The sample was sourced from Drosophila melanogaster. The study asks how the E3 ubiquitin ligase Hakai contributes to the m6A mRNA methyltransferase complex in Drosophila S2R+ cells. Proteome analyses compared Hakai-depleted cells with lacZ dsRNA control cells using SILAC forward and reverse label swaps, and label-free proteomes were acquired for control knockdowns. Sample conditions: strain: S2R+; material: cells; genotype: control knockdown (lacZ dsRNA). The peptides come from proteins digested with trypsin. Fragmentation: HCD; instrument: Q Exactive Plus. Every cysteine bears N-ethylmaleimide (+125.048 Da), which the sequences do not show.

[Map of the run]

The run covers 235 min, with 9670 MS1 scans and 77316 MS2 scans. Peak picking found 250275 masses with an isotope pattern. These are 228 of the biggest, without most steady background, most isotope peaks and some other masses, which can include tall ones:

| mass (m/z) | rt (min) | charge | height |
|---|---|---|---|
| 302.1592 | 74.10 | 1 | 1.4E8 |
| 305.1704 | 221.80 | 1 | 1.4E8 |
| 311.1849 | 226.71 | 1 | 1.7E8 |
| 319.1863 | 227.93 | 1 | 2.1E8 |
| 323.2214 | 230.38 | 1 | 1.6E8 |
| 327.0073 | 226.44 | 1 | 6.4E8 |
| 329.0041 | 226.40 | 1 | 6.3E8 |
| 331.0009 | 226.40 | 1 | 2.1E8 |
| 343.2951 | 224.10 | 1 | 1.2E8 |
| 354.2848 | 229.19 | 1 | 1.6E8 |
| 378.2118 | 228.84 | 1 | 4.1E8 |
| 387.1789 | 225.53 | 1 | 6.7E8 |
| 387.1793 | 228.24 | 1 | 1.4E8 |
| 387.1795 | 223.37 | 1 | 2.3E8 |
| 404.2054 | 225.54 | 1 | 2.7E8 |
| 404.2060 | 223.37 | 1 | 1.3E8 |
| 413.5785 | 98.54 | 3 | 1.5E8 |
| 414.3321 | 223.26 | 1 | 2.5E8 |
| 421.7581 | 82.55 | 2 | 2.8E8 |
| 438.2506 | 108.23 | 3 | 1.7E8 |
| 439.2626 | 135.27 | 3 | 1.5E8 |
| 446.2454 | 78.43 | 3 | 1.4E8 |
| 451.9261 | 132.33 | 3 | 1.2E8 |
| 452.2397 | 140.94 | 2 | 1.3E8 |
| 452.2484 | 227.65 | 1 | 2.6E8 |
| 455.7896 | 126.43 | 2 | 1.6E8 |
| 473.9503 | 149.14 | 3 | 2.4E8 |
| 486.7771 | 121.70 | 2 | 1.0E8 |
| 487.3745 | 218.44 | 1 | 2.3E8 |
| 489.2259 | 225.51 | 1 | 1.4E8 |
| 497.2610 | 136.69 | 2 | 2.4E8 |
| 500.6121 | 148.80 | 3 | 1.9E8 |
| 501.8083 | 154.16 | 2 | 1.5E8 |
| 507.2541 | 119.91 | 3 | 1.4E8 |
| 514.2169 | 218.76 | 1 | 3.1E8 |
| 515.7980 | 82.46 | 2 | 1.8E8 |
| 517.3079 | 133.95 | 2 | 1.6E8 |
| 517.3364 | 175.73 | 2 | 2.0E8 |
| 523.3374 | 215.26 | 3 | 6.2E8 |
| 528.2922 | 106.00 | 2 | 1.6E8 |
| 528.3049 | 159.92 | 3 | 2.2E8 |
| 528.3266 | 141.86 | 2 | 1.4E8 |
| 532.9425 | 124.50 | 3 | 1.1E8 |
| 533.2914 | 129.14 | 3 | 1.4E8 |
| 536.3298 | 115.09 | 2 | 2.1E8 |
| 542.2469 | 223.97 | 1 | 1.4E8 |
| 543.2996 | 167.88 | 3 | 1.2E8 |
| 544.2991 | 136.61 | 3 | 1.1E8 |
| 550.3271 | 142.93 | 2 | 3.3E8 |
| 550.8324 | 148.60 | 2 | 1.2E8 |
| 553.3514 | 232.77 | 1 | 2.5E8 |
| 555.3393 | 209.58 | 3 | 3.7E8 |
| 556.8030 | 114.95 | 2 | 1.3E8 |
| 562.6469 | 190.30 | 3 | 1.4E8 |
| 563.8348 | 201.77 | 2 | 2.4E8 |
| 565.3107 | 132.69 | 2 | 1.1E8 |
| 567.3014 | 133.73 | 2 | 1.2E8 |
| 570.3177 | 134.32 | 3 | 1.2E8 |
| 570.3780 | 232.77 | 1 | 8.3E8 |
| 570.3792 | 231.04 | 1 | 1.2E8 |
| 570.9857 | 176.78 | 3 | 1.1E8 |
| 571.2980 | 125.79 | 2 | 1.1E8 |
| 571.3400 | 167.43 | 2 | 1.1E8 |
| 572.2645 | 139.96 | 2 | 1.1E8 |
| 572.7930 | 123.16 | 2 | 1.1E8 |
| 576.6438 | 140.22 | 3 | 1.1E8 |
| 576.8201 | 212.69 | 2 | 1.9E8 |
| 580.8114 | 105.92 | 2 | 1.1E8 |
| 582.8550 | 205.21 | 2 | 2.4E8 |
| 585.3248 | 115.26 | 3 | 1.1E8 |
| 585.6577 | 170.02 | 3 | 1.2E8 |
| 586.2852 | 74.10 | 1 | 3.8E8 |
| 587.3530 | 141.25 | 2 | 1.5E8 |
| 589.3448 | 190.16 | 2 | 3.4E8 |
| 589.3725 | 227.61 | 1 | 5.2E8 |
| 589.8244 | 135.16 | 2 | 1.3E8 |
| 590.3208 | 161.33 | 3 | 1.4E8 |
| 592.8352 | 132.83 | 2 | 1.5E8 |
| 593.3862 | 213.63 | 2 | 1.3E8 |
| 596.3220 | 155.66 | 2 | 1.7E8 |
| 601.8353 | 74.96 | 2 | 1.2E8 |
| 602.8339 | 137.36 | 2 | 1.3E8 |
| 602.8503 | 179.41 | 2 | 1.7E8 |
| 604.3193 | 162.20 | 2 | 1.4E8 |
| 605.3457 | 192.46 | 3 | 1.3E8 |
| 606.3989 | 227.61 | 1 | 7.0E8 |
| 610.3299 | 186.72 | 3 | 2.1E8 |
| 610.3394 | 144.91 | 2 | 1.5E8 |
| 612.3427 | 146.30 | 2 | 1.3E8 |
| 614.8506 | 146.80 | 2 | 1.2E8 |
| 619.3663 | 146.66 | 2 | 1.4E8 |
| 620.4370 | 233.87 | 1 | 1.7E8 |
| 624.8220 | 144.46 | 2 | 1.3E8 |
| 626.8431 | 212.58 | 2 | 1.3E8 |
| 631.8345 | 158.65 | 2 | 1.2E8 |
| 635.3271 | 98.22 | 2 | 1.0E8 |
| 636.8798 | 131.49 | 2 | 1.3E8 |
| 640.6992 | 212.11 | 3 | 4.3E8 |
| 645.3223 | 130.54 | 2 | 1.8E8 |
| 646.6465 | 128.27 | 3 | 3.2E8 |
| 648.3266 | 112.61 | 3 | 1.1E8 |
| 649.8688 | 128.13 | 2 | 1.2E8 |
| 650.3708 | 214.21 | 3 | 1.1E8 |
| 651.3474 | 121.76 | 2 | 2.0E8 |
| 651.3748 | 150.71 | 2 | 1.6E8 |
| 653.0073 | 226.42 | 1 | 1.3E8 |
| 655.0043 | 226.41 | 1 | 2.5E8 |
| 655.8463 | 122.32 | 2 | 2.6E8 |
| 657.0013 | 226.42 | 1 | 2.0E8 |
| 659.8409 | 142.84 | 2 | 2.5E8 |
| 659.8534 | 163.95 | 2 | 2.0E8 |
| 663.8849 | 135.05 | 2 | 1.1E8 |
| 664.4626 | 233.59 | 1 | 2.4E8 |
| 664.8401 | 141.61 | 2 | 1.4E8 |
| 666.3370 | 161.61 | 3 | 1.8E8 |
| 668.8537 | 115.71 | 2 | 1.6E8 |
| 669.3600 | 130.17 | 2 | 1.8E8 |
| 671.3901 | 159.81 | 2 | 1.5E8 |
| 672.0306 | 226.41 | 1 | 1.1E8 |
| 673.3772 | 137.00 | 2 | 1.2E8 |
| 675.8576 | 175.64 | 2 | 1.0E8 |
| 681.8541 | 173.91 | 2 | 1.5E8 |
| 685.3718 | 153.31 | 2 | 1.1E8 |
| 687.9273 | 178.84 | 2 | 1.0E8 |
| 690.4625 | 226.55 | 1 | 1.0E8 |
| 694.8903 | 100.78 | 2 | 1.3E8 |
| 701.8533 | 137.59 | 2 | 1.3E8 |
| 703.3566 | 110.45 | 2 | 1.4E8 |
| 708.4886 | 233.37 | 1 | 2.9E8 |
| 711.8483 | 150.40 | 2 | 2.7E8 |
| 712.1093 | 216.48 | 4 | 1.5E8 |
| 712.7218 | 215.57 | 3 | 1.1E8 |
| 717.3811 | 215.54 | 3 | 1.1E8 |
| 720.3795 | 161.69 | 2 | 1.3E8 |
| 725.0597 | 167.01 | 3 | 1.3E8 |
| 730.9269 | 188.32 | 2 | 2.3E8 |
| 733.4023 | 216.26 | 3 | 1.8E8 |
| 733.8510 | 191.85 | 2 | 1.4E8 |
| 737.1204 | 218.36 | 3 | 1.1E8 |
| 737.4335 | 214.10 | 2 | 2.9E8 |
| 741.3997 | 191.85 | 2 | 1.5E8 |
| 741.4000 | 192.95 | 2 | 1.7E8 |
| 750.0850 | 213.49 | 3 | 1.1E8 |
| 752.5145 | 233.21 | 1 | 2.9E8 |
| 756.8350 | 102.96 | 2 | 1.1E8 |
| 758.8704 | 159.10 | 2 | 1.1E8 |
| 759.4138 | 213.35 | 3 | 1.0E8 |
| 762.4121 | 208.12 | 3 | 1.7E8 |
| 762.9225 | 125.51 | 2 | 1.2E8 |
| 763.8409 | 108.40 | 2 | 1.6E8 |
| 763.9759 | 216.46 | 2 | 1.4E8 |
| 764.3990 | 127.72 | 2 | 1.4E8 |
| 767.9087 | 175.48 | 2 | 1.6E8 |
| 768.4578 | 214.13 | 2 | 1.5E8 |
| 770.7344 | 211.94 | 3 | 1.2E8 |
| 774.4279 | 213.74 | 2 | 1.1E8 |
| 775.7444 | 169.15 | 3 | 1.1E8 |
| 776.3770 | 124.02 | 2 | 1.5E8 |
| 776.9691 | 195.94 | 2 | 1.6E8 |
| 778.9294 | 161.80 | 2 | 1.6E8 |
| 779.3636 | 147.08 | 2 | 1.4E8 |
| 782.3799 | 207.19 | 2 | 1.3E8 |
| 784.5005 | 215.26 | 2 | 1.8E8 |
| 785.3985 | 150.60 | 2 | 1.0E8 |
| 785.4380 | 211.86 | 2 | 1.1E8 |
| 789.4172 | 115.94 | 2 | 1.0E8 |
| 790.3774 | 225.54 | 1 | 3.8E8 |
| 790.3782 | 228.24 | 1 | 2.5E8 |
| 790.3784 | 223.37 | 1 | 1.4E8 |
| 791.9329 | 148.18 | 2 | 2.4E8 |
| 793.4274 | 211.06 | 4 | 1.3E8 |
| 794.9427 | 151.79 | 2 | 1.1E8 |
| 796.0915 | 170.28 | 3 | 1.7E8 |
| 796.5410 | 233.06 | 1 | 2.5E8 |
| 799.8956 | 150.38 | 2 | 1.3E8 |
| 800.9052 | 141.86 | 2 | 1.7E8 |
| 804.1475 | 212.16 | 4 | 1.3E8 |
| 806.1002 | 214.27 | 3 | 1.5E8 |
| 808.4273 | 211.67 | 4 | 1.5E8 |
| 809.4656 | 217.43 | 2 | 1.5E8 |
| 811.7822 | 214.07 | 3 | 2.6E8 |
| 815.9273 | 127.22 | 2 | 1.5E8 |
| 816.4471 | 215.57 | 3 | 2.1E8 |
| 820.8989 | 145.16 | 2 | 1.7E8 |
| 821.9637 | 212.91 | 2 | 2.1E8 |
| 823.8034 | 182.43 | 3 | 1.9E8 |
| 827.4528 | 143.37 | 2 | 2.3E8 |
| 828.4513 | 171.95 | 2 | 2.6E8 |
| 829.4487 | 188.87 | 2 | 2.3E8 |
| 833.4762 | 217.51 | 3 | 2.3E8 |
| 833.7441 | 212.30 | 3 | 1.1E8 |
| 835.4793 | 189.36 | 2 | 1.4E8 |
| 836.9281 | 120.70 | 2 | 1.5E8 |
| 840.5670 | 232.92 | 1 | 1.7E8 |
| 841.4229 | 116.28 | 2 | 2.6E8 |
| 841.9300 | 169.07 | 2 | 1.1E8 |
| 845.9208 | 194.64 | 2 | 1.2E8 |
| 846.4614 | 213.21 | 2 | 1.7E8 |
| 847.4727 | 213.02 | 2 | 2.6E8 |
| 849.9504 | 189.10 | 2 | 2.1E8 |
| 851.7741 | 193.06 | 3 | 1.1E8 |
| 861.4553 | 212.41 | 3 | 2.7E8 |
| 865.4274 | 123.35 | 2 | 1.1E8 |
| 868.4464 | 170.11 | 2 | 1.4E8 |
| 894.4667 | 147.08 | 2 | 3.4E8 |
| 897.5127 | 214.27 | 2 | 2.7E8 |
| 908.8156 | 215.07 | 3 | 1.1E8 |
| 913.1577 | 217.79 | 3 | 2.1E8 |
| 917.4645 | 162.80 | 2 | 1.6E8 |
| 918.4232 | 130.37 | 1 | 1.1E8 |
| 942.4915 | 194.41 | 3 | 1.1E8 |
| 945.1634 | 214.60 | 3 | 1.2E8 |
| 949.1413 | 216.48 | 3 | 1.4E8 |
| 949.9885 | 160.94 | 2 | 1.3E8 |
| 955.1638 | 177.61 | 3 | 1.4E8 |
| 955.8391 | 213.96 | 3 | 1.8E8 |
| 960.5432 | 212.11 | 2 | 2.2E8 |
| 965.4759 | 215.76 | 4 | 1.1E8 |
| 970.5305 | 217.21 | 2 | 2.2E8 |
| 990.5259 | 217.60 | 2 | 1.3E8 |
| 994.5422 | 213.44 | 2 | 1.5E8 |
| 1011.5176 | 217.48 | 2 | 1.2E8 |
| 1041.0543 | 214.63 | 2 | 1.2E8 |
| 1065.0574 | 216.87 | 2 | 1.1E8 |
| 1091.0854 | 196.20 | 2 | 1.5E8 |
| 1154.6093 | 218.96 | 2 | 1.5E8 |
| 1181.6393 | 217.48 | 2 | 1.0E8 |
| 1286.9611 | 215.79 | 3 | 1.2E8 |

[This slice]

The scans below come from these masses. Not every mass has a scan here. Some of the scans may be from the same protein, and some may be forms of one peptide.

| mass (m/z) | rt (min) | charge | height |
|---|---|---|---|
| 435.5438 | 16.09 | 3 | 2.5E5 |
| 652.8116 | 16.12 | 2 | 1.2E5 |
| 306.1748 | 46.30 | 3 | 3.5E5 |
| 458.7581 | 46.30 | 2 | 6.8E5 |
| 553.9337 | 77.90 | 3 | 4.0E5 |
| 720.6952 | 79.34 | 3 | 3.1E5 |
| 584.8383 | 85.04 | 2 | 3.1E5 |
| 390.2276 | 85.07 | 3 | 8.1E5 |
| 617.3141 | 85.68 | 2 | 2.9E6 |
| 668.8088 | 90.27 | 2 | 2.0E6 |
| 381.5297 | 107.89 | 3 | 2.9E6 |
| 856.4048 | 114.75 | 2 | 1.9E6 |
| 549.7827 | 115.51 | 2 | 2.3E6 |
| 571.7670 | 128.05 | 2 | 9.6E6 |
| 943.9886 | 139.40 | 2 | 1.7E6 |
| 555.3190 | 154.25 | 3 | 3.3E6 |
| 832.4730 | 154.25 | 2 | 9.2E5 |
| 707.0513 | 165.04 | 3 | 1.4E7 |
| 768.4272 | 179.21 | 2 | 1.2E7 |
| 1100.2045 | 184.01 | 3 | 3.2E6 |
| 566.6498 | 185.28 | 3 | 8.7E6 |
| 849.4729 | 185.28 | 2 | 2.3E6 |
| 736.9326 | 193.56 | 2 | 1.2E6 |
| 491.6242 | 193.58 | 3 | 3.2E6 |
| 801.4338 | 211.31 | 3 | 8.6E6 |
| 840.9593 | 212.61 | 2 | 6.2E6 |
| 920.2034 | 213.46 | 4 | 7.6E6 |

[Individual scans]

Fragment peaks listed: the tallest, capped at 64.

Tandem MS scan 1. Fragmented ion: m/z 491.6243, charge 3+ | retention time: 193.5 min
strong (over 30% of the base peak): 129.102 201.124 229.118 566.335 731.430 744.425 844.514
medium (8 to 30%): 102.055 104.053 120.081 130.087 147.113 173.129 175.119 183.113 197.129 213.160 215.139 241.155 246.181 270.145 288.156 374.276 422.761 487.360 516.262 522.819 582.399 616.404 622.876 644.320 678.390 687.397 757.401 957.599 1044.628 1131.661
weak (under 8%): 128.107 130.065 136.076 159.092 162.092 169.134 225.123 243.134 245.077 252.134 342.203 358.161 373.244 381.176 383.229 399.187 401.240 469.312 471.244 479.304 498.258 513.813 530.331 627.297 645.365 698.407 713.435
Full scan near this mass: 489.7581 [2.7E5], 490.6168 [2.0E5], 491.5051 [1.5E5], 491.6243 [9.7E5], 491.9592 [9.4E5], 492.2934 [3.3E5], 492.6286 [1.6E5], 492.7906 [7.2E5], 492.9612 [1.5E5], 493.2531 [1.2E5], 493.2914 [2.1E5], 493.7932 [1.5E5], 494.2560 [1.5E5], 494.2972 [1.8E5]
Candidate: VEISSILDELKVK
Confidence in the match: 99%
Other candidates: n/a
Peaks accounted for:
m/z 201.124: a2
m/z 229.118: b2
m/z 844.514: y7
m/z 731.430: y6
m/z 129.102: y1-H2O
m/z 566.335: y10^2+
m/z 622.876: y11^2+
m/z 270.145: int(ISS-H2O)
m/z 215.139: int(EI-CO)
m/z 1131.661: y10
m/z 1044.628: y9
m/z 102.055: immonium E
m/z 147.113: y1
m/z 616.404: y5
m/z 522.819: y9^2+
m/z 516.262: b5
m/z 487.360: y4
m/z 246.181: y2
m/z 374.276: y3
m/z 288.156: int(ISS)
m/z 957.599: y8
m/z 130.087: y1-NH3
m/z 678.390: y12-H2O^2+
m/z 687.397: y12^2+
m/z 422.761: y7^2+
m/z 243.134: int(EI)
m/z 479.304: y8^2+
m/z 498.258: b5-H2O
m/z 245.077: int(DE)
m/z 358.161: int(LDE)
m/z 513.813: y9-H2O^2+
m/z 225.123: int(EI-H2O)
m/z 401.240: int(ISSI)
m/z 471.244: int(ILDE)
m/z 342.203: b3

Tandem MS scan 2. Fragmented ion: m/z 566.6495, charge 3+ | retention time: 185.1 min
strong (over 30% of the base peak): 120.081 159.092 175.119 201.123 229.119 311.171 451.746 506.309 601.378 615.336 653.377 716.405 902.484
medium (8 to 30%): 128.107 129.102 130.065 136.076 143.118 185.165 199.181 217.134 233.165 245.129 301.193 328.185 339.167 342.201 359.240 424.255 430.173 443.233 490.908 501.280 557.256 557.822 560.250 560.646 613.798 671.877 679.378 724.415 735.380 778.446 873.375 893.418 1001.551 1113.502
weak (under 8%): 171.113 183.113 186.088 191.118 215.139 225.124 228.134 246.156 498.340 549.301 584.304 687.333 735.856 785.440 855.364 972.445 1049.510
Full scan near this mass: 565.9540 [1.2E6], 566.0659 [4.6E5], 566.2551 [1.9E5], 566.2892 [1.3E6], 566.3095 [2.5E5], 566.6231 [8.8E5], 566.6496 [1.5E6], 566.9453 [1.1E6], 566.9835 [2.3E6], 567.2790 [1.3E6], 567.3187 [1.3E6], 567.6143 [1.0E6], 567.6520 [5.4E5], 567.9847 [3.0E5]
Candidate: QGGLIDLVWDGQLKR
Confidence in the match: 99%
Other candidates: n/a
Peaks accounted for:
m/z 902.484: y7
m/z 201.123: int(ID-CO)
m/z 159.092: immonium W
m/z 716.405: y6
m/z 601.378: y5
m/z 229.119: int(ID)
m/z 615.336: y10^2+
m/z 175.119: y1
m/z 451.746: y7^2+
m/z 679.378: b7-H2O
m/z 339.167: b4-NH3
m/z 560.646: precursor-H2O^3+
m/z 671.877: y11^2+
m/z 501.280: y8^2+
m/z 1001.551: y8
m/z 557.822: y9^2+
m/z 443.233: y7-NH3^2+
m/z 778.446: b8-H2O
m/z 301.193: y5^2+
m/z 342.201: int(LID)
m/z 143.118: int(GL-CO)
m/z 328.185: int(DLV)
m/z 584.304: b6
m/z 186.088: b2
m/z 785.440: y14^2+
m/z 171.113: int(GL)
m/z 228.134: int(GGL)

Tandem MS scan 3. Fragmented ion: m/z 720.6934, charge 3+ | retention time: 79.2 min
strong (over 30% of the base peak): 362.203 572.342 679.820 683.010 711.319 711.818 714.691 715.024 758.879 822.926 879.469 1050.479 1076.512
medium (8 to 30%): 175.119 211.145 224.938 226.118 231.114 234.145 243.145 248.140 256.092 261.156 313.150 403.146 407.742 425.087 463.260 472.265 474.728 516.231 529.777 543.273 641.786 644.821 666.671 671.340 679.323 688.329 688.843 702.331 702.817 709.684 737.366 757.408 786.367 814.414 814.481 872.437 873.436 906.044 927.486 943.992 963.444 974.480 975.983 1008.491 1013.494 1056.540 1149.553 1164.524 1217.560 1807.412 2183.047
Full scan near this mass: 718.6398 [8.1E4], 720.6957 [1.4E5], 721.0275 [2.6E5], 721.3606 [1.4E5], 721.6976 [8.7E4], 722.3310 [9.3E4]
Candidate: GSEELKLDTEDENKPITNK
Confidence in the match: 99%
Other candidates: n/a
Peaks accounted for:
m/z 715.024: precursor-NH3^3+
m/z 572.342: y5
m/z 822.926: y14^2+
m/z 758.879: y13^2+
m/z 714.691: precursor-H2O^3+
m/z 879.469: y15^2+
m/z 362.203: y3
m/z 644.821: y11^2+
m/z 529.777: y9^2+
m/z 261.156: y2
m/z 757.408: b7
m/z 943.992: y16^2+
m/z 1217.560: b11
m/z 403.146: b4
m/z 256.092: b3-H2O
m/z 472.265: y8^2+
m/z 463.260: y8-H2O^2+
m/z 786.367: b14-NH3^2+
m/z 873.436: b8 13C
m/z 243.145: y2-H2O
m/z 872.437: b8
m/z 702.331: y12^2+
m/z 814.414: y14-NH3^2+
m/z 407.742: y7^2+
m/z 516.231: b5
m/z 211.145: int(PI)
m/z 814.481: y7

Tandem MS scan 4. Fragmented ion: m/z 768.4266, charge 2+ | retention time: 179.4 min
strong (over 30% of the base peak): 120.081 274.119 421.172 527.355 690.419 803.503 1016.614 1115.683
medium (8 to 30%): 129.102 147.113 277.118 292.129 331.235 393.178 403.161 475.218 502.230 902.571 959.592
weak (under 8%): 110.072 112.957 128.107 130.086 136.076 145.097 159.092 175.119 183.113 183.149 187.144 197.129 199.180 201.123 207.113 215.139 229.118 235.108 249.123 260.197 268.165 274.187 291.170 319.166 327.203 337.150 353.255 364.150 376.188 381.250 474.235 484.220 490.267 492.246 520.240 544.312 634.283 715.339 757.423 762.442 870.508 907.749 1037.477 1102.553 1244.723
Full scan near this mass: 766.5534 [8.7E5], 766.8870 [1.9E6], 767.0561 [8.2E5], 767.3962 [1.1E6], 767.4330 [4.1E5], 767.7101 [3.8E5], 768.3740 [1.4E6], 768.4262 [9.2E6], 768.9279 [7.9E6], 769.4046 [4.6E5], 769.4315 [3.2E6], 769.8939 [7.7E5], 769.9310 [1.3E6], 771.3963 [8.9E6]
Candidate: GSFEVGGVIYPVAIK
Confidence in the match: 99%
Other candidates: n/a
Peaks accounted for:
m/z 1016.614: y10
m/z 120.081: immonium F
m/z 527.355: y5
m/z 803.503: y7
m/z 690.419: y6
m/z 274.119: b3-H2O
m/z 421.172: b4
m/z 1115.683: y11
m/z 277.118: int(FE)
m/z 959.592: y9
m/z 147.113: y1
m/z 331.235: y3
m/z 502.230: b5-H2O
m/z 393.178: a4
m/z 292.129: b3
m/z 129.102: y1-H2O
m/z 902.571: y8
m/z 403.161: b4-H2O
m/z 492.246: a5
m/z 520.240: b5
m/z 376.188: int(FEV)
m/z 268.165: int(PVA)
m/z 1244.723: y12
m/z 136.076: immonium Y
m/z 201.123: int(EV-CO)
m/z 260.197: y2
m/z 364.150: int(SFE)
m/z 130.086: y1-NH3
m/z 381.250: int(PVAI)
m/z 249.123: int(FE-CO)
m/z 327.203: int(GGVI)
m/z 634.283: b7
m/z 207.113: int(SF-CO)
m/z 229.118: int(EV)
m/z 235.108: int(SF)
m/z 715.339: b8-H2O
m/z 197.129: int(PV)

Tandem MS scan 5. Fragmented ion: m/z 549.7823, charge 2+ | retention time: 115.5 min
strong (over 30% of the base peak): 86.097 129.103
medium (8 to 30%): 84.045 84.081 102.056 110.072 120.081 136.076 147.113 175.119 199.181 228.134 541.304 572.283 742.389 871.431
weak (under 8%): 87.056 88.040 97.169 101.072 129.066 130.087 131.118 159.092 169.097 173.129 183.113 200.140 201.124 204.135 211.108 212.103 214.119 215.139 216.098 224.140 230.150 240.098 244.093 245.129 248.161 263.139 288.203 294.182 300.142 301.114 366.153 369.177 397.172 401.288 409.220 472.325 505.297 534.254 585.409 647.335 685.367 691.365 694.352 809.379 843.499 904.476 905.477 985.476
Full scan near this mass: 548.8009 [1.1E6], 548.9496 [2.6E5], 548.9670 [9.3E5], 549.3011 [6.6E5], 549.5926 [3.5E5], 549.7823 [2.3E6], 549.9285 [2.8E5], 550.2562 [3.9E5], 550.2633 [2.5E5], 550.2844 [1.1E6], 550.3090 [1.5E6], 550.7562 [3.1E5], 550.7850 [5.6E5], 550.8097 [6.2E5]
Candidate: LNEGLYSFR
Confidence in the match: 99%
Other candidates: n/a
Peaks accounted for:
m/z 86.097: immonium L/I
m/z 871.431: y7
m/z 742.389: y6
m/z 572.283: y4
m/z 136.076: immonium Y
m/z 228.134: b2
m/z 175.119: y1
m/z 120.081: immonium F
m/z 84.045: immonium E-H2O
m/z 102.056: immonium E
m/z 211.108: b2-NH3
m/z 409.220: y3
m/z 685.367: y5
m/z 985.476: y8
m/z 244.093: int(NE)
m/z 397.172: b4-NH3
m/z 87.056: immonium N
m/z 200.140: a2
m/z 301.114: int(NEG)
m/z 216.098: int(NE-CO)
Likely interfering peptide: HNNPYISAVLNDGTK (3+), giving y1 147.113, y2 248.161, b3 366.153, y5 534.254, y6 647.335, y9 904.476

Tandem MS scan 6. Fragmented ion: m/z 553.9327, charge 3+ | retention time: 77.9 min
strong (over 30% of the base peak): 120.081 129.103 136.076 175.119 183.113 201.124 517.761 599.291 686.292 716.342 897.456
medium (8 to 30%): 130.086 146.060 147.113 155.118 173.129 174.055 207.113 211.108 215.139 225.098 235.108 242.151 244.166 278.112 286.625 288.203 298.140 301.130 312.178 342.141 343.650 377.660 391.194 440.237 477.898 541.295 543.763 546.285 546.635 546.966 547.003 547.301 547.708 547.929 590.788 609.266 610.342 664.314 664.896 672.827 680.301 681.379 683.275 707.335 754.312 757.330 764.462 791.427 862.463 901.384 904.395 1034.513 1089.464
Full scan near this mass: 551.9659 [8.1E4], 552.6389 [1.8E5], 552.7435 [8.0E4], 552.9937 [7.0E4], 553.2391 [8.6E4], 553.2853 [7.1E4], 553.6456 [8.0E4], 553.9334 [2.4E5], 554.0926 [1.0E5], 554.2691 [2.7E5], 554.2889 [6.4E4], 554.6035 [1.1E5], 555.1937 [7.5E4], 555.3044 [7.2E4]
Candidate: EVSFYHSEAGLQHR
Confidence in the match: 99%
Other candidates: n/a
Peaks accounted for:
m/z 120.081: immonium F
m/z 716.342: y12^2+
m/z 201.124: a2
m/z 517.761: y9^2+
m/z 175.119: y1
m/z 897.456: y8
m/z 599.291: y10^2+
m/z 136.076: immonium Y
m/z 477.898: y12^3+
m/z 440.237: y3
m/z 672.827: y11^2+
m/z 547.929: precursor-H2O^3+
m/z 610.342: y5
m/z 207.113: int(SF-CO)
m/z 312.178: y2
m/z 681.379: y6
m/z 298.140: b3-H2O
m/z 1089.464: b10-H2O
m/z 211.108: b2-H2O
m/z 301.130: int(YH)
m/z 242.151: int(LQ)
m/z 225.098: int(HS)
m/z 707.335: y12-H2O^2+
m/z 1034.513: y9
m/z 664.314: y11-NH3^2+
m/z 235.108: int(SF)

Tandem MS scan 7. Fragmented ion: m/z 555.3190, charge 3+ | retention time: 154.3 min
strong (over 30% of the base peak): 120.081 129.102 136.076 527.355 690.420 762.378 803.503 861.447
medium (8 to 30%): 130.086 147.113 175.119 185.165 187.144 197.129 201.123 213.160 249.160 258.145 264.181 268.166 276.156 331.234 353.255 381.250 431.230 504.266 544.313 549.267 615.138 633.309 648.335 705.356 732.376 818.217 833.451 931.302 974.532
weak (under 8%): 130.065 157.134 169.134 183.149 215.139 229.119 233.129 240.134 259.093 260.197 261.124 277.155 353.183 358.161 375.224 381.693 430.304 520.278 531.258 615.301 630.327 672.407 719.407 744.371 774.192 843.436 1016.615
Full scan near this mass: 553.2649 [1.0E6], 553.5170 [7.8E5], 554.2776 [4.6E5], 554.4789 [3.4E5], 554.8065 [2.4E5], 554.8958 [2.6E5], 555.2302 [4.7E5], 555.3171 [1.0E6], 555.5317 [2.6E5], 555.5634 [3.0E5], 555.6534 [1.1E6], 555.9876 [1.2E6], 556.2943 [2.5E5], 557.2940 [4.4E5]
Compared with scan 4, this peptide measures about 128.10 Da heavier. The peaks in common include scan 4's y1, y2, y3, y5, y6, y7 and y10. Moved by the same mass: that scan's b4 to 549.267 (b5 here), b5 to 648.335 (b6 here), b7 to 762.378 (b8 here).
Candidate: KGSFEVGGVIYPVAIK
Confidence in the match: 99%
Other candidates: n/a
Peaks accounted for:
m/z 527.355: y5
m/z 136.076: immonium Y
m/z 861.447: b9
m/z 690.420: y6
m/z 762.378: b8
m/z 129.102: y1-H2O
m/z 803.503: y7
m/z 120.081: immonium F
m/z 147.113: y1
m/z 974.532: b10
m/z 268.166: int(PVA)
m/z 249.160: int(IY-CO)
m/z 331.234: y3
m/z 130.086: y1-NH3
m/z 264.181: y5^2+
m/z 549.267: b5
m/z 197.129: int(PV)
m/z 648.335: b6
m/z 381.250: int(PVAI)
m/z 833.451: a9
m/z 431.230: b9^2+
m/z 185.165: int(VI-CO)
m/z 201.123: int(EV-CO)
m/z 705.356: b7
m/z 213.160: int(VI)
m/z 277.155: int(IY)
m/z 229.119: int(EV)
m/z 233.129: int(YP-CO)
m/z 169.134: int(PV-CO)
m/z 630.327: b6-H2O
m/z 430.304: y4
m/z 261.124: int(YP)
m/z 744.371: b8-H2O
m/z 381.693: b8^2+
m/z 260.197: y2
m/z 353.183: b7^2+
m/z 1016.615: y10
m/z 531.258: b5-H2O
m/z 843.436: b9-H2O

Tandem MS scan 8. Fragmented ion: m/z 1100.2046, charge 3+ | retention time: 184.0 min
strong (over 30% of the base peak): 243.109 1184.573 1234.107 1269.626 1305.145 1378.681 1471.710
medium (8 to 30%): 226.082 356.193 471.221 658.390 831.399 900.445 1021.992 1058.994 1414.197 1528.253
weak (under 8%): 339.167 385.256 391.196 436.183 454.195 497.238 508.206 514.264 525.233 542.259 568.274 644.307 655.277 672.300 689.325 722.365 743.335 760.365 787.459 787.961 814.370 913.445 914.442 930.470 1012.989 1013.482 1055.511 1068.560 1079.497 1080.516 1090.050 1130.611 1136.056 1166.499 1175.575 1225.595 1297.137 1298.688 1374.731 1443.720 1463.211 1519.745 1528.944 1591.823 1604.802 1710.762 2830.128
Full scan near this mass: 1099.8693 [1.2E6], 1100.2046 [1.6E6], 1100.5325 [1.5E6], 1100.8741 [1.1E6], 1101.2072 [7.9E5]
Candidate: NQLDAFAAVPLDQDLQDREQQEDATTPLR at M+1
Confidence in the match: 99%
Other candidates: n/a
Peaks accounted for:
m/z 1184.573: y20^2+
m/z 1305.145: y23^2+
m/z 1269.626: y22^2+
m/z 243.109: b2
m/z 1378.681: y24^2+
m/z 1234.107: y21^2+
m/z 1471.710: y26^2+
m/z 1414.197: y25^2+
m/z 1528.253: y27^2+
m/z 1021.992: y17^2+
m/z 356.193: b3
m/z 658.390: y6
m/z 226.082: b2-NH3
m/z 831.399: b8
m/z 471.221: b4
m/z 900.445: y15^2+
m/z 542.259: b5
m/z 814.370: b8-NH3
m/z 760.365: b7
m/z 689.325: b6
m/z 743.335: b7-NH3
m/z 930.470: b9
m/z 1013.482: y9-NH3
m/z 672.300: b6-NH3
m/z 1079.497: y18^2+
m/z 525.233: b5-NH3
m/z 339.167: b3-NH3
m/z 454.195: b4-NH3
m/z 1175.575: y20-H2O^2+
m/z 644.307: y11^2+
m/z 722.365: y12^2+
m/z 1443.720: y12
m/z 514.264: a5
m/z 1519.745: y27-NH3^2+
m/z 1136.056: y19^2+
m/z 385.256: y3
m/z 914.442: b9-NH3 13C
m/z 1225.595: y21-NH3^2+
m/z 1012.989: y17-H2O^2+
m/z 913.445: b9-NH3

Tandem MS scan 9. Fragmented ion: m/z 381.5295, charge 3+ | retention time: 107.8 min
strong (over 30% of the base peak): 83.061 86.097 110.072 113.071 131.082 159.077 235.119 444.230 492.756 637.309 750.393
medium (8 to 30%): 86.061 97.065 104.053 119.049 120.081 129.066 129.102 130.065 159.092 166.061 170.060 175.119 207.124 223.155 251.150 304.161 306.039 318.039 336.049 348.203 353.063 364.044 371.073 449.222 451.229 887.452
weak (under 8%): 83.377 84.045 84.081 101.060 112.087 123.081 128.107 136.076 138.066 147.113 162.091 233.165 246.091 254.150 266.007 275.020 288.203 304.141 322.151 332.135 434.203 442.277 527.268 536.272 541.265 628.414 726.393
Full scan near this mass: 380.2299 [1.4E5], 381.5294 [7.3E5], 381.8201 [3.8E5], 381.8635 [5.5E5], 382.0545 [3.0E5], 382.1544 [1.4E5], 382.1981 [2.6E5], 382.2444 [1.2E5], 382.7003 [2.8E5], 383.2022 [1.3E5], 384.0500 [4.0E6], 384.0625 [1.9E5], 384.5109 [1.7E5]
Candidate: ASPHIWFER
Confidence in the match: 99%
Other candidates: n/a
Peaks accounted for:
m/z 235.119: int(PH)
m/z 444.230: y6^2+
m/z 750.393: y5
m/z 131.082: a2
m/z 637.309: y4
m/z 86.097: immonium L/I
m/z 159.077: b2
m/z 492.756: y7^2+
m/z 110.072: immonium H
m/z 175.119: y1
m/z 120.081: immonium F
m/z 223.155: int(HI-CO)
m/z 451.229: y3
m/z 251.150: int(HI)
m/z 887.452: y6
m/z 348.203: int(PHI)
m/z 207.124: int(PH-CO)
m/z 159.092: immonium W
m/z 304.161: y2
m/z 84.045: immonium E-H2O
m/z 322.151: int(SPH)
m/z 536.272: y8^2+
m/z 304.141: int(SPH-H2O)
m/z 434.203: y3-NH3
m/z 112.087: immonium R-NH3
m/z 527.268: y8-H2O^2+

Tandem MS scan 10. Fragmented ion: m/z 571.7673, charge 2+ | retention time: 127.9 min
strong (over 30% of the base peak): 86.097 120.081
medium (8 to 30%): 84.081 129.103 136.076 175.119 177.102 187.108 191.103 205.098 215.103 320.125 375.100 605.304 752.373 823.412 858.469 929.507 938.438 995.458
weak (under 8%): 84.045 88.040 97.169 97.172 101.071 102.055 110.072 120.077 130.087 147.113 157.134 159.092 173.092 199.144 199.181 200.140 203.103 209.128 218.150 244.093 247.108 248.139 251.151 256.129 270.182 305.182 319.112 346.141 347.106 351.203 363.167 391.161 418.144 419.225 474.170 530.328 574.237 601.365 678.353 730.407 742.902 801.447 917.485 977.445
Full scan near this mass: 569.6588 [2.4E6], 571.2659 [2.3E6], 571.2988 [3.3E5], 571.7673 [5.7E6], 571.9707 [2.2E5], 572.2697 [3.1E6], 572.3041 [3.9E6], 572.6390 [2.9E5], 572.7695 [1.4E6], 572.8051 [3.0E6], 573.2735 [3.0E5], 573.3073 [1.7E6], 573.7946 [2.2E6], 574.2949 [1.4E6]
Candidate: FGDAFWNSAK
Confidence in the match: 99%
Other candidates: n/a
Peaks accounted for:
m/z 120.081: immonium F
m/z 320.125: b3
m/z 995.458: y9
m/z 205.098: b2
m/z 752.373: y6
m/z 129.103: y1-H2O
m/z 605.304: y5
m/z 938.438: y8
m/z 177.102: a2
m/z 84.081: immonium K-NH3
m/z 823.412: y7
m/z 147.113: y1
m/z 419.225: y4
m/z 159.092: immonium W
m/z 200.140: y2-H2O
m/z 305.182: y3
m/z 130.087: y1-NH3
m/z 244.093: int(GDA)
m/z 391.161: b4
m/z 218.150: y2
m/z 363.167: a4
m/z 977.445: y9-H2O
m/z 88.040: immonium D
Likely interfering peptide: DVAGAEALLER (2+), giving y1 175.119, b2 215.103, y4 530.328, y5 601.365, y6 730.407, y7 801.447, y8 858.469, y9 929.507

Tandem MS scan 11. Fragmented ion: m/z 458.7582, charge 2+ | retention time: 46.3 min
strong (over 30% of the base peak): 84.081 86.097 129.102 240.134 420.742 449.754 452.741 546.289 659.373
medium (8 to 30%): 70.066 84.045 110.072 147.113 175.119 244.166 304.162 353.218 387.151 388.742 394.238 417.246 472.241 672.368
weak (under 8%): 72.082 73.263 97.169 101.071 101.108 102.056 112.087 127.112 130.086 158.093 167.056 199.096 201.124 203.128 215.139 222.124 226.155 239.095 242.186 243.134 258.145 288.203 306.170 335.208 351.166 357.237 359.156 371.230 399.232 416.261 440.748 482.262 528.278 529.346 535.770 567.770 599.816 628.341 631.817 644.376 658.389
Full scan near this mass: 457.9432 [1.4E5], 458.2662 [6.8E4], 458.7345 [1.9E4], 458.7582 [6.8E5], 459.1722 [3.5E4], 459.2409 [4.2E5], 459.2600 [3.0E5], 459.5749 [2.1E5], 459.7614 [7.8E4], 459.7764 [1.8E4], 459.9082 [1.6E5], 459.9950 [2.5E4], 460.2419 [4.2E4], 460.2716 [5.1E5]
Candidate: EKIELER
Confidence in the match: 90%
Other candidates: n/a
Peaks accounted for:
m/z 449.754: precursor-H2O^2+
m/z 659.373: y5
m/z 240.134: b2-H2O
m/z 86.097: immonium L/I
m/z 546.289: y4
m/z 84.081: immonium K-NH3
m/z 175.119: y1
m/z 417.246: y3
m/z 394.238: y6^2+
m/z 353.218: b3-H2O
m/z 84.045: immonium E-H2O
m/z 304.162: y2
m/z 371.230: b3
m/z 242.186: int(KI)
m/z 102.056: a1
m/z 258.145: b2
m/z 528.278: y4-H2O
m/z 101.108: immonium K
m/z 215.139: int(IE-CO)
m/z 399.232: y3-H2O
m/z 482.262: b4-H2O
m/z 112.087: immonium R-NH3
m/z 158.093: y1-NH3
m/z 243.134: int(IE)

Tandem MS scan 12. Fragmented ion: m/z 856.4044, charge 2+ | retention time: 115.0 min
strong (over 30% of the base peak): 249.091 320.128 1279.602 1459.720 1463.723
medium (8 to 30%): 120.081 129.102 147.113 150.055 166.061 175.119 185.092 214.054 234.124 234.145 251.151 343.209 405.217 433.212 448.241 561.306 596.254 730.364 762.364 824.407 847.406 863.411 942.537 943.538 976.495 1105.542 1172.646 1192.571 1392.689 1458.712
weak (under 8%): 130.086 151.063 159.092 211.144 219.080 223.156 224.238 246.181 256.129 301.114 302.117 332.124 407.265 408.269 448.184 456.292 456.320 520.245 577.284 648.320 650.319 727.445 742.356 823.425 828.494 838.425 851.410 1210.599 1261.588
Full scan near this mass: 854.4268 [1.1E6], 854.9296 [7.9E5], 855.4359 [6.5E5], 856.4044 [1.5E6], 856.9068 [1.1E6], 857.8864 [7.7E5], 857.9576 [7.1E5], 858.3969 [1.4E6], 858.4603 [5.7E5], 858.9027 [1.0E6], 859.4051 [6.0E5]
Candidate: TM(ox)AISSELTNAESDVK
Confidence in the match: 99%
Other candidates: n/a
Peaks accounted for:
m/z 320.128: b3
m/z 1279.602: y12
m/z 249.091: b2
m/z 1463.723: y14
m/z 1192.571: y11
m/z 129.102: y1-H2O
m/z 405.217: a4
m/z 863.411: y8
m/z 1392.689: y13
m/z 1105.542: y10
m/z 433.212: b4
m/z 976.495: y9
m/z 147.113: y1
m/z 448.241: y4
m/z 185.092: b2-CH4SO
m/z 762.364: y7
m/z 847.406: precursor-H2O^2+
m/z 824.407: precursor-CH4SO^2+
m/z 577.284: y5
m/z 648.320: y6
m/z 246.181: y2
m/z 302.117: b3-H2O
m/z 520.245: b5
m/z 130.086: y1-NH3
m/z 1261.588: y12-H2O
m/z 256.129: b3-CH4SO
m/z 219.080: int(M(ox)A)

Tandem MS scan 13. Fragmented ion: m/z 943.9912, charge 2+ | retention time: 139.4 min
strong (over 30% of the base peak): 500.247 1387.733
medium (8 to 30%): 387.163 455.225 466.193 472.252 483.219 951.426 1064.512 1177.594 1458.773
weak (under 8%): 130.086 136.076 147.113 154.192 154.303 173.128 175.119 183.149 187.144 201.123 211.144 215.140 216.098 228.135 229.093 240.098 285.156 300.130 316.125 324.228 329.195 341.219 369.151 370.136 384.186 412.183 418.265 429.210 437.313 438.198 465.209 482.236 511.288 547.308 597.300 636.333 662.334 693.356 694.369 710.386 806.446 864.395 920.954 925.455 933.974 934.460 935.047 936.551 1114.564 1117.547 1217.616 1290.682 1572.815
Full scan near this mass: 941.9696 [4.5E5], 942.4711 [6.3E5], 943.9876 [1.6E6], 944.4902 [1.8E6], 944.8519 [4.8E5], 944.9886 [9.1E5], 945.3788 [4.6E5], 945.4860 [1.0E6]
Candidate: LSNNAPIILSSDDESALK
Confidence in the match: 99%
Other candidates: n/a
Peaks accounted for:
m/z 1387.733: y13
m/z 500.247: b5
m/z 951.426: y9
m/z 1064.512: y10
m/z 1177.594: y11
m/z 483.219: b5-NH3
m/z 387.163: int(SNNA)
m/z 472.252: a5
m/z 1458.773: y14
m/z 694.369: y13^2+
m/z 429.210: b4
m/z 147.113: y1
m/z 229.093: int(NN)
m/z 324.228: int(PII)
m/z 300.130: int(NNA)
m/z 482.236: b5-H2O
m/z 183.149: int(PI-CO)
m/z 864.395: y8
m/z 201.123: b2
m/z 693.356: b7-NH3
m/z 1572.815: y15
m/z 1290.682: y12
m/z 412.183: b4-NH3
m/z 211.144: int(PI)
m/z 806.446: b8-NH3
m/z 130.086: y1-NH3
m/z 710.386: b7
m/z 662.334: y6
m/z 418.265: y4
m/z 316.125: int(SNN)
m/z 936.551: b9
m/z 597.300: b6
m/z 437.313: int(PIIL)
m/z 547.308: y5
m/z 173.128: a2

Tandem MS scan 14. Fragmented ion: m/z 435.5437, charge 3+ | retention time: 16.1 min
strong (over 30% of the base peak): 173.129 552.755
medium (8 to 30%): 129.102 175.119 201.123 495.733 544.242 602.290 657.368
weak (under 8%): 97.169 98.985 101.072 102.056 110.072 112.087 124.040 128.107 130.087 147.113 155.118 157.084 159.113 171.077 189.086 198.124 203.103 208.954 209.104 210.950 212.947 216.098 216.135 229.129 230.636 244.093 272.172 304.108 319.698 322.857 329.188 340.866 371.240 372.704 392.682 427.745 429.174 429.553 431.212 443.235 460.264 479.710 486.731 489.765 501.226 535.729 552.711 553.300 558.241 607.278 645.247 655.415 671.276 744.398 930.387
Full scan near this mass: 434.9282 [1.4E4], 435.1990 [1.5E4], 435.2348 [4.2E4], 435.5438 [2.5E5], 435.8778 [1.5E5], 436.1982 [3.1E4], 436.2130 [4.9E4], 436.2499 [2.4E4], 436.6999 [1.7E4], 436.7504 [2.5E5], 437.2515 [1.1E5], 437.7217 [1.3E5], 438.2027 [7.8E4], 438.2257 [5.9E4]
Candidate: TVNENATDRER
Confidence in the match: 99%
Other candidates: n/a
Peaks accounted for:
m/z 552.755: y9^2+
m/z 173.129: a2
m/z 544.242: y9-NH3^2+
m/z 201.123: b2
m/z 175.119: y1
m/z 495.733: y8^2+
m/z 602.290: y10^2+
m/z 431.212: y7^2+
m/z 460.264: y3
m/z 230.636: y3^2+
m/z 244.093: int(NE)
m/z 216.098: int(NE-CO)
m/z 112.087: immonium R-NH3
m/z 486.731: y8-H2O^2+
m/z 102.056: immonium E
m/z 429.174: int(NENA)
m/z 443.235: y3-NH3

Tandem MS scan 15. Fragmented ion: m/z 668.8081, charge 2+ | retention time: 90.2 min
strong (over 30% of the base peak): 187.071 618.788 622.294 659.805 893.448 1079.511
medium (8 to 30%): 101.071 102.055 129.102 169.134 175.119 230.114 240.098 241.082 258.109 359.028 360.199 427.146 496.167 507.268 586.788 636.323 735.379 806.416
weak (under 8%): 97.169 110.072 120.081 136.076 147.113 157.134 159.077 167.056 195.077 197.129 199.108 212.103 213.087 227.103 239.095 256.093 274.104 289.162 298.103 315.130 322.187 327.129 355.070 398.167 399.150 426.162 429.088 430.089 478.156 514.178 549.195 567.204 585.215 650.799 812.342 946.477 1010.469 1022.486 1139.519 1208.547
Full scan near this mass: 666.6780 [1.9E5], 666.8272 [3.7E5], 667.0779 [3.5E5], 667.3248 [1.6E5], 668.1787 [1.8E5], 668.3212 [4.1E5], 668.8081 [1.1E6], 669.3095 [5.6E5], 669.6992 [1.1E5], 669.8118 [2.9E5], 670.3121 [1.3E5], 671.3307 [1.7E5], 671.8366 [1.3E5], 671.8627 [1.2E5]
Candidate: QEGESAIDFANR
Confidence in the match: 99%
Other candidates: n/a
Peaks accounted for:
m/z 659.805: precursor-H2O^2+
m/z 893.448: y8
m/z 622.294: y5
m/z 1079.511: y10
m/z 187.071: int(EG)
m/z 735.379: y6
m/z 507.268: y4
m/z 806.416: y7
m/z 175.119: y1
m/z 230.114: a2
m/z 258.109: b2
m/z 240.098: b2-H2O
m/z 360.199: y3
m/z 427.146: b4-NH3
m/z 102.055: immonium E
m/z 241.082: b2-NH3
m/z 101.071: a1
m/z 256.093: int(GES-H2O)
m/z 298.103: b3-NH3
m/z 426.162: b4-H2O
m/z 812.342: b8-H2O
m/z 159.077: int(SA)
m/z 274.104: int(GES)
m/z 1022.486: y9
m/z 585.215: b6-NH3
m/z 289.162: y2
m/z 514.178: b5-NH3
m/z 315.130: b3
m/z 120.081: immonium F
m/z 1208.547: y11

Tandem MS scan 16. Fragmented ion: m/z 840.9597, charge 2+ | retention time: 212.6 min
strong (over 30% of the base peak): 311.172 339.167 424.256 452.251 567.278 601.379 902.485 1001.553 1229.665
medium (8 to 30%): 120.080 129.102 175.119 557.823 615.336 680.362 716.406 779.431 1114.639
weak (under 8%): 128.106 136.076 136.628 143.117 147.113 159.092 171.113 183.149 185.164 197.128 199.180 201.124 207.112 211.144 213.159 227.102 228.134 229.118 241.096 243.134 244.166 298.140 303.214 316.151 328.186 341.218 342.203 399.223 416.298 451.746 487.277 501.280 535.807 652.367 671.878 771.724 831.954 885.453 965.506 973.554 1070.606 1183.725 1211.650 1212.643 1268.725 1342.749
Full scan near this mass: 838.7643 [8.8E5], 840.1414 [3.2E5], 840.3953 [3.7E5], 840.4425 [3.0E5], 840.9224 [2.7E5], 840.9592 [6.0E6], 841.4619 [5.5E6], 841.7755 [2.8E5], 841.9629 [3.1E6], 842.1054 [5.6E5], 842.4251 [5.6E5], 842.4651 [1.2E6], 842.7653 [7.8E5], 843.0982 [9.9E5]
Relative to scan 2, the neutral mass is about 17.02 Da lighter. Shared peaks include that scan's y6, y7, y7^2+, y8, y8^2+, y9^2+, y10^2+ and y11^2+. Shifted by that mass: scan 2's b6 to 567.278.
Candidate: (pyro)-QGGLIDLVWDGQLKR
Confidence in the match: 99%
Other candidates: n/a
Peaks accounted for:
m/z 902.485: y7
m/z 567.278: b6
m/z 452.251: b5
m/z 1229.665: y10
m/z 339.167: b4
m/z 1001.553: y8
m/z 601.379: y5
m/z 311.172: a4
m/z 424.256: a5
m/z 716.406: y6
m/z 680.362: b7
m/z 1114.639: y9
m/z 175.119: y1
m/z 557.823: y9^2+
m/z 779.431: b8
m/z 615.336: y10^2+
m/z 342.203: int(LID)
m/z 671.878: y11^2+
m/z 229.118: int(ID)
m/z 1342.749: y11
m/z 303.214: y2
m/z 201.124: int(ID-CO)
m/z 159.092: immonium W
m/z 451.746: y7^2+
m/z 831.954: precursor-H2O^2+
m/z 341.218: int(GGLI)
m/z 416.298: y3
m/z 885.453: y7-NH3
m/z 501.280: y8^2+
m/z 1212.643: y10-NH3
m/z 965.506: b9
m/z 171.113: int(GL)
m/z 652.367: a7
m/z 228.134: int(GGL)
m/z 1211.650: y10-H2O
m/z 143.117: int(GL-CO)
m/z 213.159: int(LV)
m/z 399.223: int(GLID)
m/z 185.164: int(LV-CO)
m/z 328.186: int(DLV)

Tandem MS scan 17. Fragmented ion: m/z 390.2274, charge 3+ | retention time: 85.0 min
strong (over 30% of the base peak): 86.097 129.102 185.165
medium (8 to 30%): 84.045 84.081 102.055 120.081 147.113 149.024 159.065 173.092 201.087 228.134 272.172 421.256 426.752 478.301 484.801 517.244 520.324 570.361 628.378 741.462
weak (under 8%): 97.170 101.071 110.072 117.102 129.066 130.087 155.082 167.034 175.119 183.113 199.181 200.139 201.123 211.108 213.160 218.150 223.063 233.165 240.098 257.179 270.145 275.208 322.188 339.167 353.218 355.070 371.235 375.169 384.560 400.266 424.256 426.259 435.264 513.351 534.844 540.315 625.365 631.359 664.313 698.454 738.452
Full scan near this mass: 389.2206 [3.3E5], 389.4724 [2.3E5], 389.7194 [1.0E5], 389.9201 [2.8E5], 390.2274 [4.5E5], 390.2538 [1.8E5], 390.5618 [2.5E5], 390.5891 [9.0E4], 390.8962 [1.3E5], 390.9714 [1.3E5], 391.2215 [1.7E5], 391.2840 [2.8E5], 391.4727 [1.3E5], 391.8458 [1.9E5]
Candidate: AEVQLDIKPR
Confidence in the match: 99%
Other candidates: n/a
Peaks accounted for:
m/z 86.097: immonium L/I
m/z 173.092: a2
m/z 201.087: b2
m/z 84.081: immonium K-NH3
m/z 741.462: y6
m/z 628.378: y5
m/z 272.172: y2
m/z 84.045: immonium E-H2O
m/z 426.752: y7-NH3^2+
m/z 102.055: immonium E
m/z 484.801: y8^2+
m/z 175.119: y1
m/z 435.264: y7^2+
m/z 426.259: y7-H2O^2+
m/z 371.235: y6^2+
m/z 513.351: y4
m/z 101.071: immonium Q
m/z 257.179: y4^2+
m/z 540.315: y9-H2O^2+
m/z 400.266: y3

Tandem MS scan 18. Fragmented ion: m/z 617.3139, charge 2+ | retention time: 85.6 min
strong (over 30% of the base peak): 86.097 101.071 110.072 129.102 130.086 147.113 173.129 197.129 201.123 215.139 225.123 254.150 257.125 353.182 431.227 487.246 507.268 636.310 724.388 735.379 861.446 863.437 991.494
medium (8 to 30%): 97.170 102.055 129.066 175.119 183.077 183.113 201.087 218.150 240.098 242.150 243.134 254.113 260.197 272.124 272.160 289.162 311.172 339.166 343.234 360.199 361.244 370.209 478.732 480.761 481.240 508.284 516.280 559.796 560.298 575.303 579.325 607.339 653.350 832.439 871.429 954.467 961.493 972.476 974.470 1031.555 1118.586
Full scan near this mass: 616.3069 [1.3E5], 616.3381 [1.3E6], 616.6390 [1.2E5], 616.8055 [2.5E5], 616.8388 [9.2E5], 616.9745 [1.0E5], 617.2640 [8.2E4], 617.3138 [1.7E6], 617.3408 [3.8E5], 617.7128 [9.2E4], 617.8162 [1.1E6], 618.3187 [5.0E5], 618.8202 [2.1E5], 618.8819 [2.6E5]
Candidate: EIQQVEFANR
Confidence in the match: 99%
Other candidates: n/a
Peaks accounted for:
m/z 636.310: y5
m/z 86.097: immonium L/I
m/z 863.437: y7
m/z 215.139: a2
m/z 735.379: y6
m/z 101.071: immonium Q
m/z 487.246: y8-H2O^2+
m/z 507.268: y4
m/z 353.182: b3-H2O
m/z 991.494: y8
m/z 225.123: b2-H2O
m/z 360.199: y3
m/z 102.055: a1
m/z 974.470: y8-NH3
m/z 175.119: y1
m/z 243.134: b2
m/z 481.240: b4-H2O
m/z 289.162: y2
m/z 370.209: int(IQQ)
Likely interfering peptide: LSAVHAYETLK (2+), giving y1 147.113, b2 201.123, y2 260.197, b3 272.160, y3 361.244, b6 579.325, y5 653.350, y6 724.388, y7 861.446, b8 871.429, b9 972.476, y9 1031.555, y10 1118.586

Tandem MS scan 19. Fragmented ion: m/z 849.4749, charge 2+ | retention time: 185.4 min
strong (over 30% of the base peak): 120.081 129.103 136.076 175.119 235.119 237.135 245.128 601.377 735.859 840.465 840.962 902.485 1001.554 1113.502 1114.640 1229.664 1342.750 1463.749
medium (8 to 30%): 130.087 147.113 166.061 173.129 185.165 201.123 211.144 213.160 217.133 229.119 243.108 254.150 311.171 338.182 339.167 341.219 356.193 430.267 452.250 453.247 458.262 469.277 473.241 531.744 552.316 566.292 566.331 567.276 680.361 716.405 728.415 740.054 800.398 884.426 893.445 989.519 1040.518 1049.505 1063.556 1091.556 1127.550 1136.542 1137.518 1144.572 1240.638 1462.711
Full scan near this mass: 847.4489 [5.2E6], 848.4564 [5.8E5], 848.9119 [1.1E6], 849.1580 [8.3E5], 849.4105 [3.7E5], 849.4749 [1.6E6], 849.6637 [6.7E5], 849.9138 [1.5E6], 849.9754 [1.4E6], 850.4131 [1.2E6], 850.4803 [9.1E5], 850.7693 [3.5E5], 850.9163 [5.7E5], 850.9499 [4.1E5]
Same neutral mass as scan 2, in a different charge state and at about the same time. The peaks in common include that scan's y1, y5, y6, y7 and y8.
Candidate: QGGLIDLVWDGQLKR
Confidence in the match: 90%
Other candidates: n/a
Peaks accounted for:
m/z 840.962: precursor-NH3^2+
m/z 902.485: y7
m/z 1229.664: y10
m/z 840.465: precursor-H2O^2+
m/z 175.119: y1
m/z 1001.554: y8
m/z 601.377: y5
m/z 1342.750: y11
m/z 1114.640: y9
m/z 356.193: b4
m/z 243.108: b3
m/z 213.160: int(LV)
m/z 452.250: b5-NH3
m/z 716.405: y6
m/z 339.167: b4-NH3
m/z 728.415: y12^2+
m/z 567.276: b6-NH3
m/z 185.165: int(LV-CO)
m/z 229.119: int(ID)
m/z 338.182: b4-H2O
m/z 469.277: b5
m/z 680.361: b7-NH3
m/z 341.219: int(GGLI)
m/z 566.292: b6-H2O
Likely interfering peptide: LSSGILSFSIVNASM(ox)R (2+), giving b2 201.123, b5 458.262, y9 1040.518, y10 1127.550, y11 1240.638

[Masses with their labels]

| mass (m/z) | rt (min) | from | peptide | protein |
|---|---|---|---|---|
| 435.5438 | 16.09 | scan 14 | TVNENATDRER | InR |
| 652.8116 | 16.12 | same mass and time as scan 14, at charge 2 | TVNENATDRER | InR |
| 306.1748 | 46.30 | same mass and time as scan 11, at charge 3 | EKIELER | - |
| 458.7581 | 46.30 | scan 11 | EKIELER | - |
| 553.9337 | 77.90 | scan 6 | EVSFYHSEAGLQHR | InR |
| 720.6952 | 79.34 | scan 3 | GSEELKLDTEDENKPITNK | mus201 |
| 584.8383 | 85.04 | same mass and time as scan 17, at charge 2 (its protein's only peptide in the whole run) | AEVQLDIKPR | Nuak (rests on one peptide) |
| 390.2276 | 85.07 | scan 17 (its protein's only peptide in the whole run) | AEVQLDIKPR | Nuak (rests on one peptide) |
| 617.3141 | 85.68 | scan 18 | EIQQVEFANR | Gpat4 |
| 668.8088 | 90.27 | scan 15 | QEGESAIDFANR | Gpat4 |
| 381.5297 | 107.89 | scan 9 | ASPHIWFER | Gpat4 |
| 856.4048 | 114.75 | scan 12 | TM(ox)AISSELTNAESDVK | InR |
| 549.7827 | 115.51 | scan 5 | LNEGLYSFR | InR |
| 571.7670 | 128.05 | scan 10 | FGDAFWNSAK | Gpat4 |
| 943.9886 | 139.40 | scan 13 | LSNNAPIILSSDDESALK | mus201 |
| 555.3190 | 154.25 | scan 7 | KGSFEVGGVIYPVAIK | Gpat4 |
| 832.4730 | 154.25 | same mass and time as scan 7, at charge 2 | KGSFEVGGVIYPVAIK | Gpat4 |
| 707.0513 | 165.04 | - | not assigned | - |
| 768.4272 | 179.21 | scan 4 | GSFEVGGVIYPVAIK | Gpat4 |
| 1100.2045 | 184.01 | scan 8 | NQLDAFAAVPLDQDLQDREQQEDATTPLR at M+1 | InR |
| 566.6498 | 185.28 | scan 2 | QGGLIDLVWDGQLKR | Gpat4 |
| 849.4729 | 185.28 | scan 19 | QGGLIDLVWDGQLKR | Gpat4 |
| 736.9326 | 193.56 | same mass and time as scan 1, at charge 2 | VEISSILDELKVK | mus201 |
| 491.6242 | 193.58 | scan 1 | VEISSILDELKVK | mus201 |
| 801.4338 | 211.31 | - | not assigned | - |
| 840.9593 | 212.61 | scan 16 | (pyro)-QGGLIDLVWDGQLKR | Gpat4 |
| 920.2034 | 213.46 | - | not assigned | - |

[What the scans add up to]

- Scans 1, 3 and 13: 3 peptides of DNA repair endonuclease (mus201, Q9I7N6). These scans cover residues 559-577, 643-655 and 669-686 of its 1236 residues.
- Scans 2, 4, 7, 9, 10, 15, 16, 18 and 19: 7 peptides of Glycerol-3-phosphate acyltransferase 4, isoform D (Gpat4, A0A0B4LGJ9). These scans cover residues 370-378, 422-437, 442-451, 480-491, 499-513 and 522-531 of its 537 residues.
- Scans 5, 6, 8, 12 and 14: 5 peptides of Insulin-like receptor (InR, P09208). These scans cover residues 905-920, 1274-1282, 1406-1416, 1661-1674 and 1682-1710 of its 2144 residues.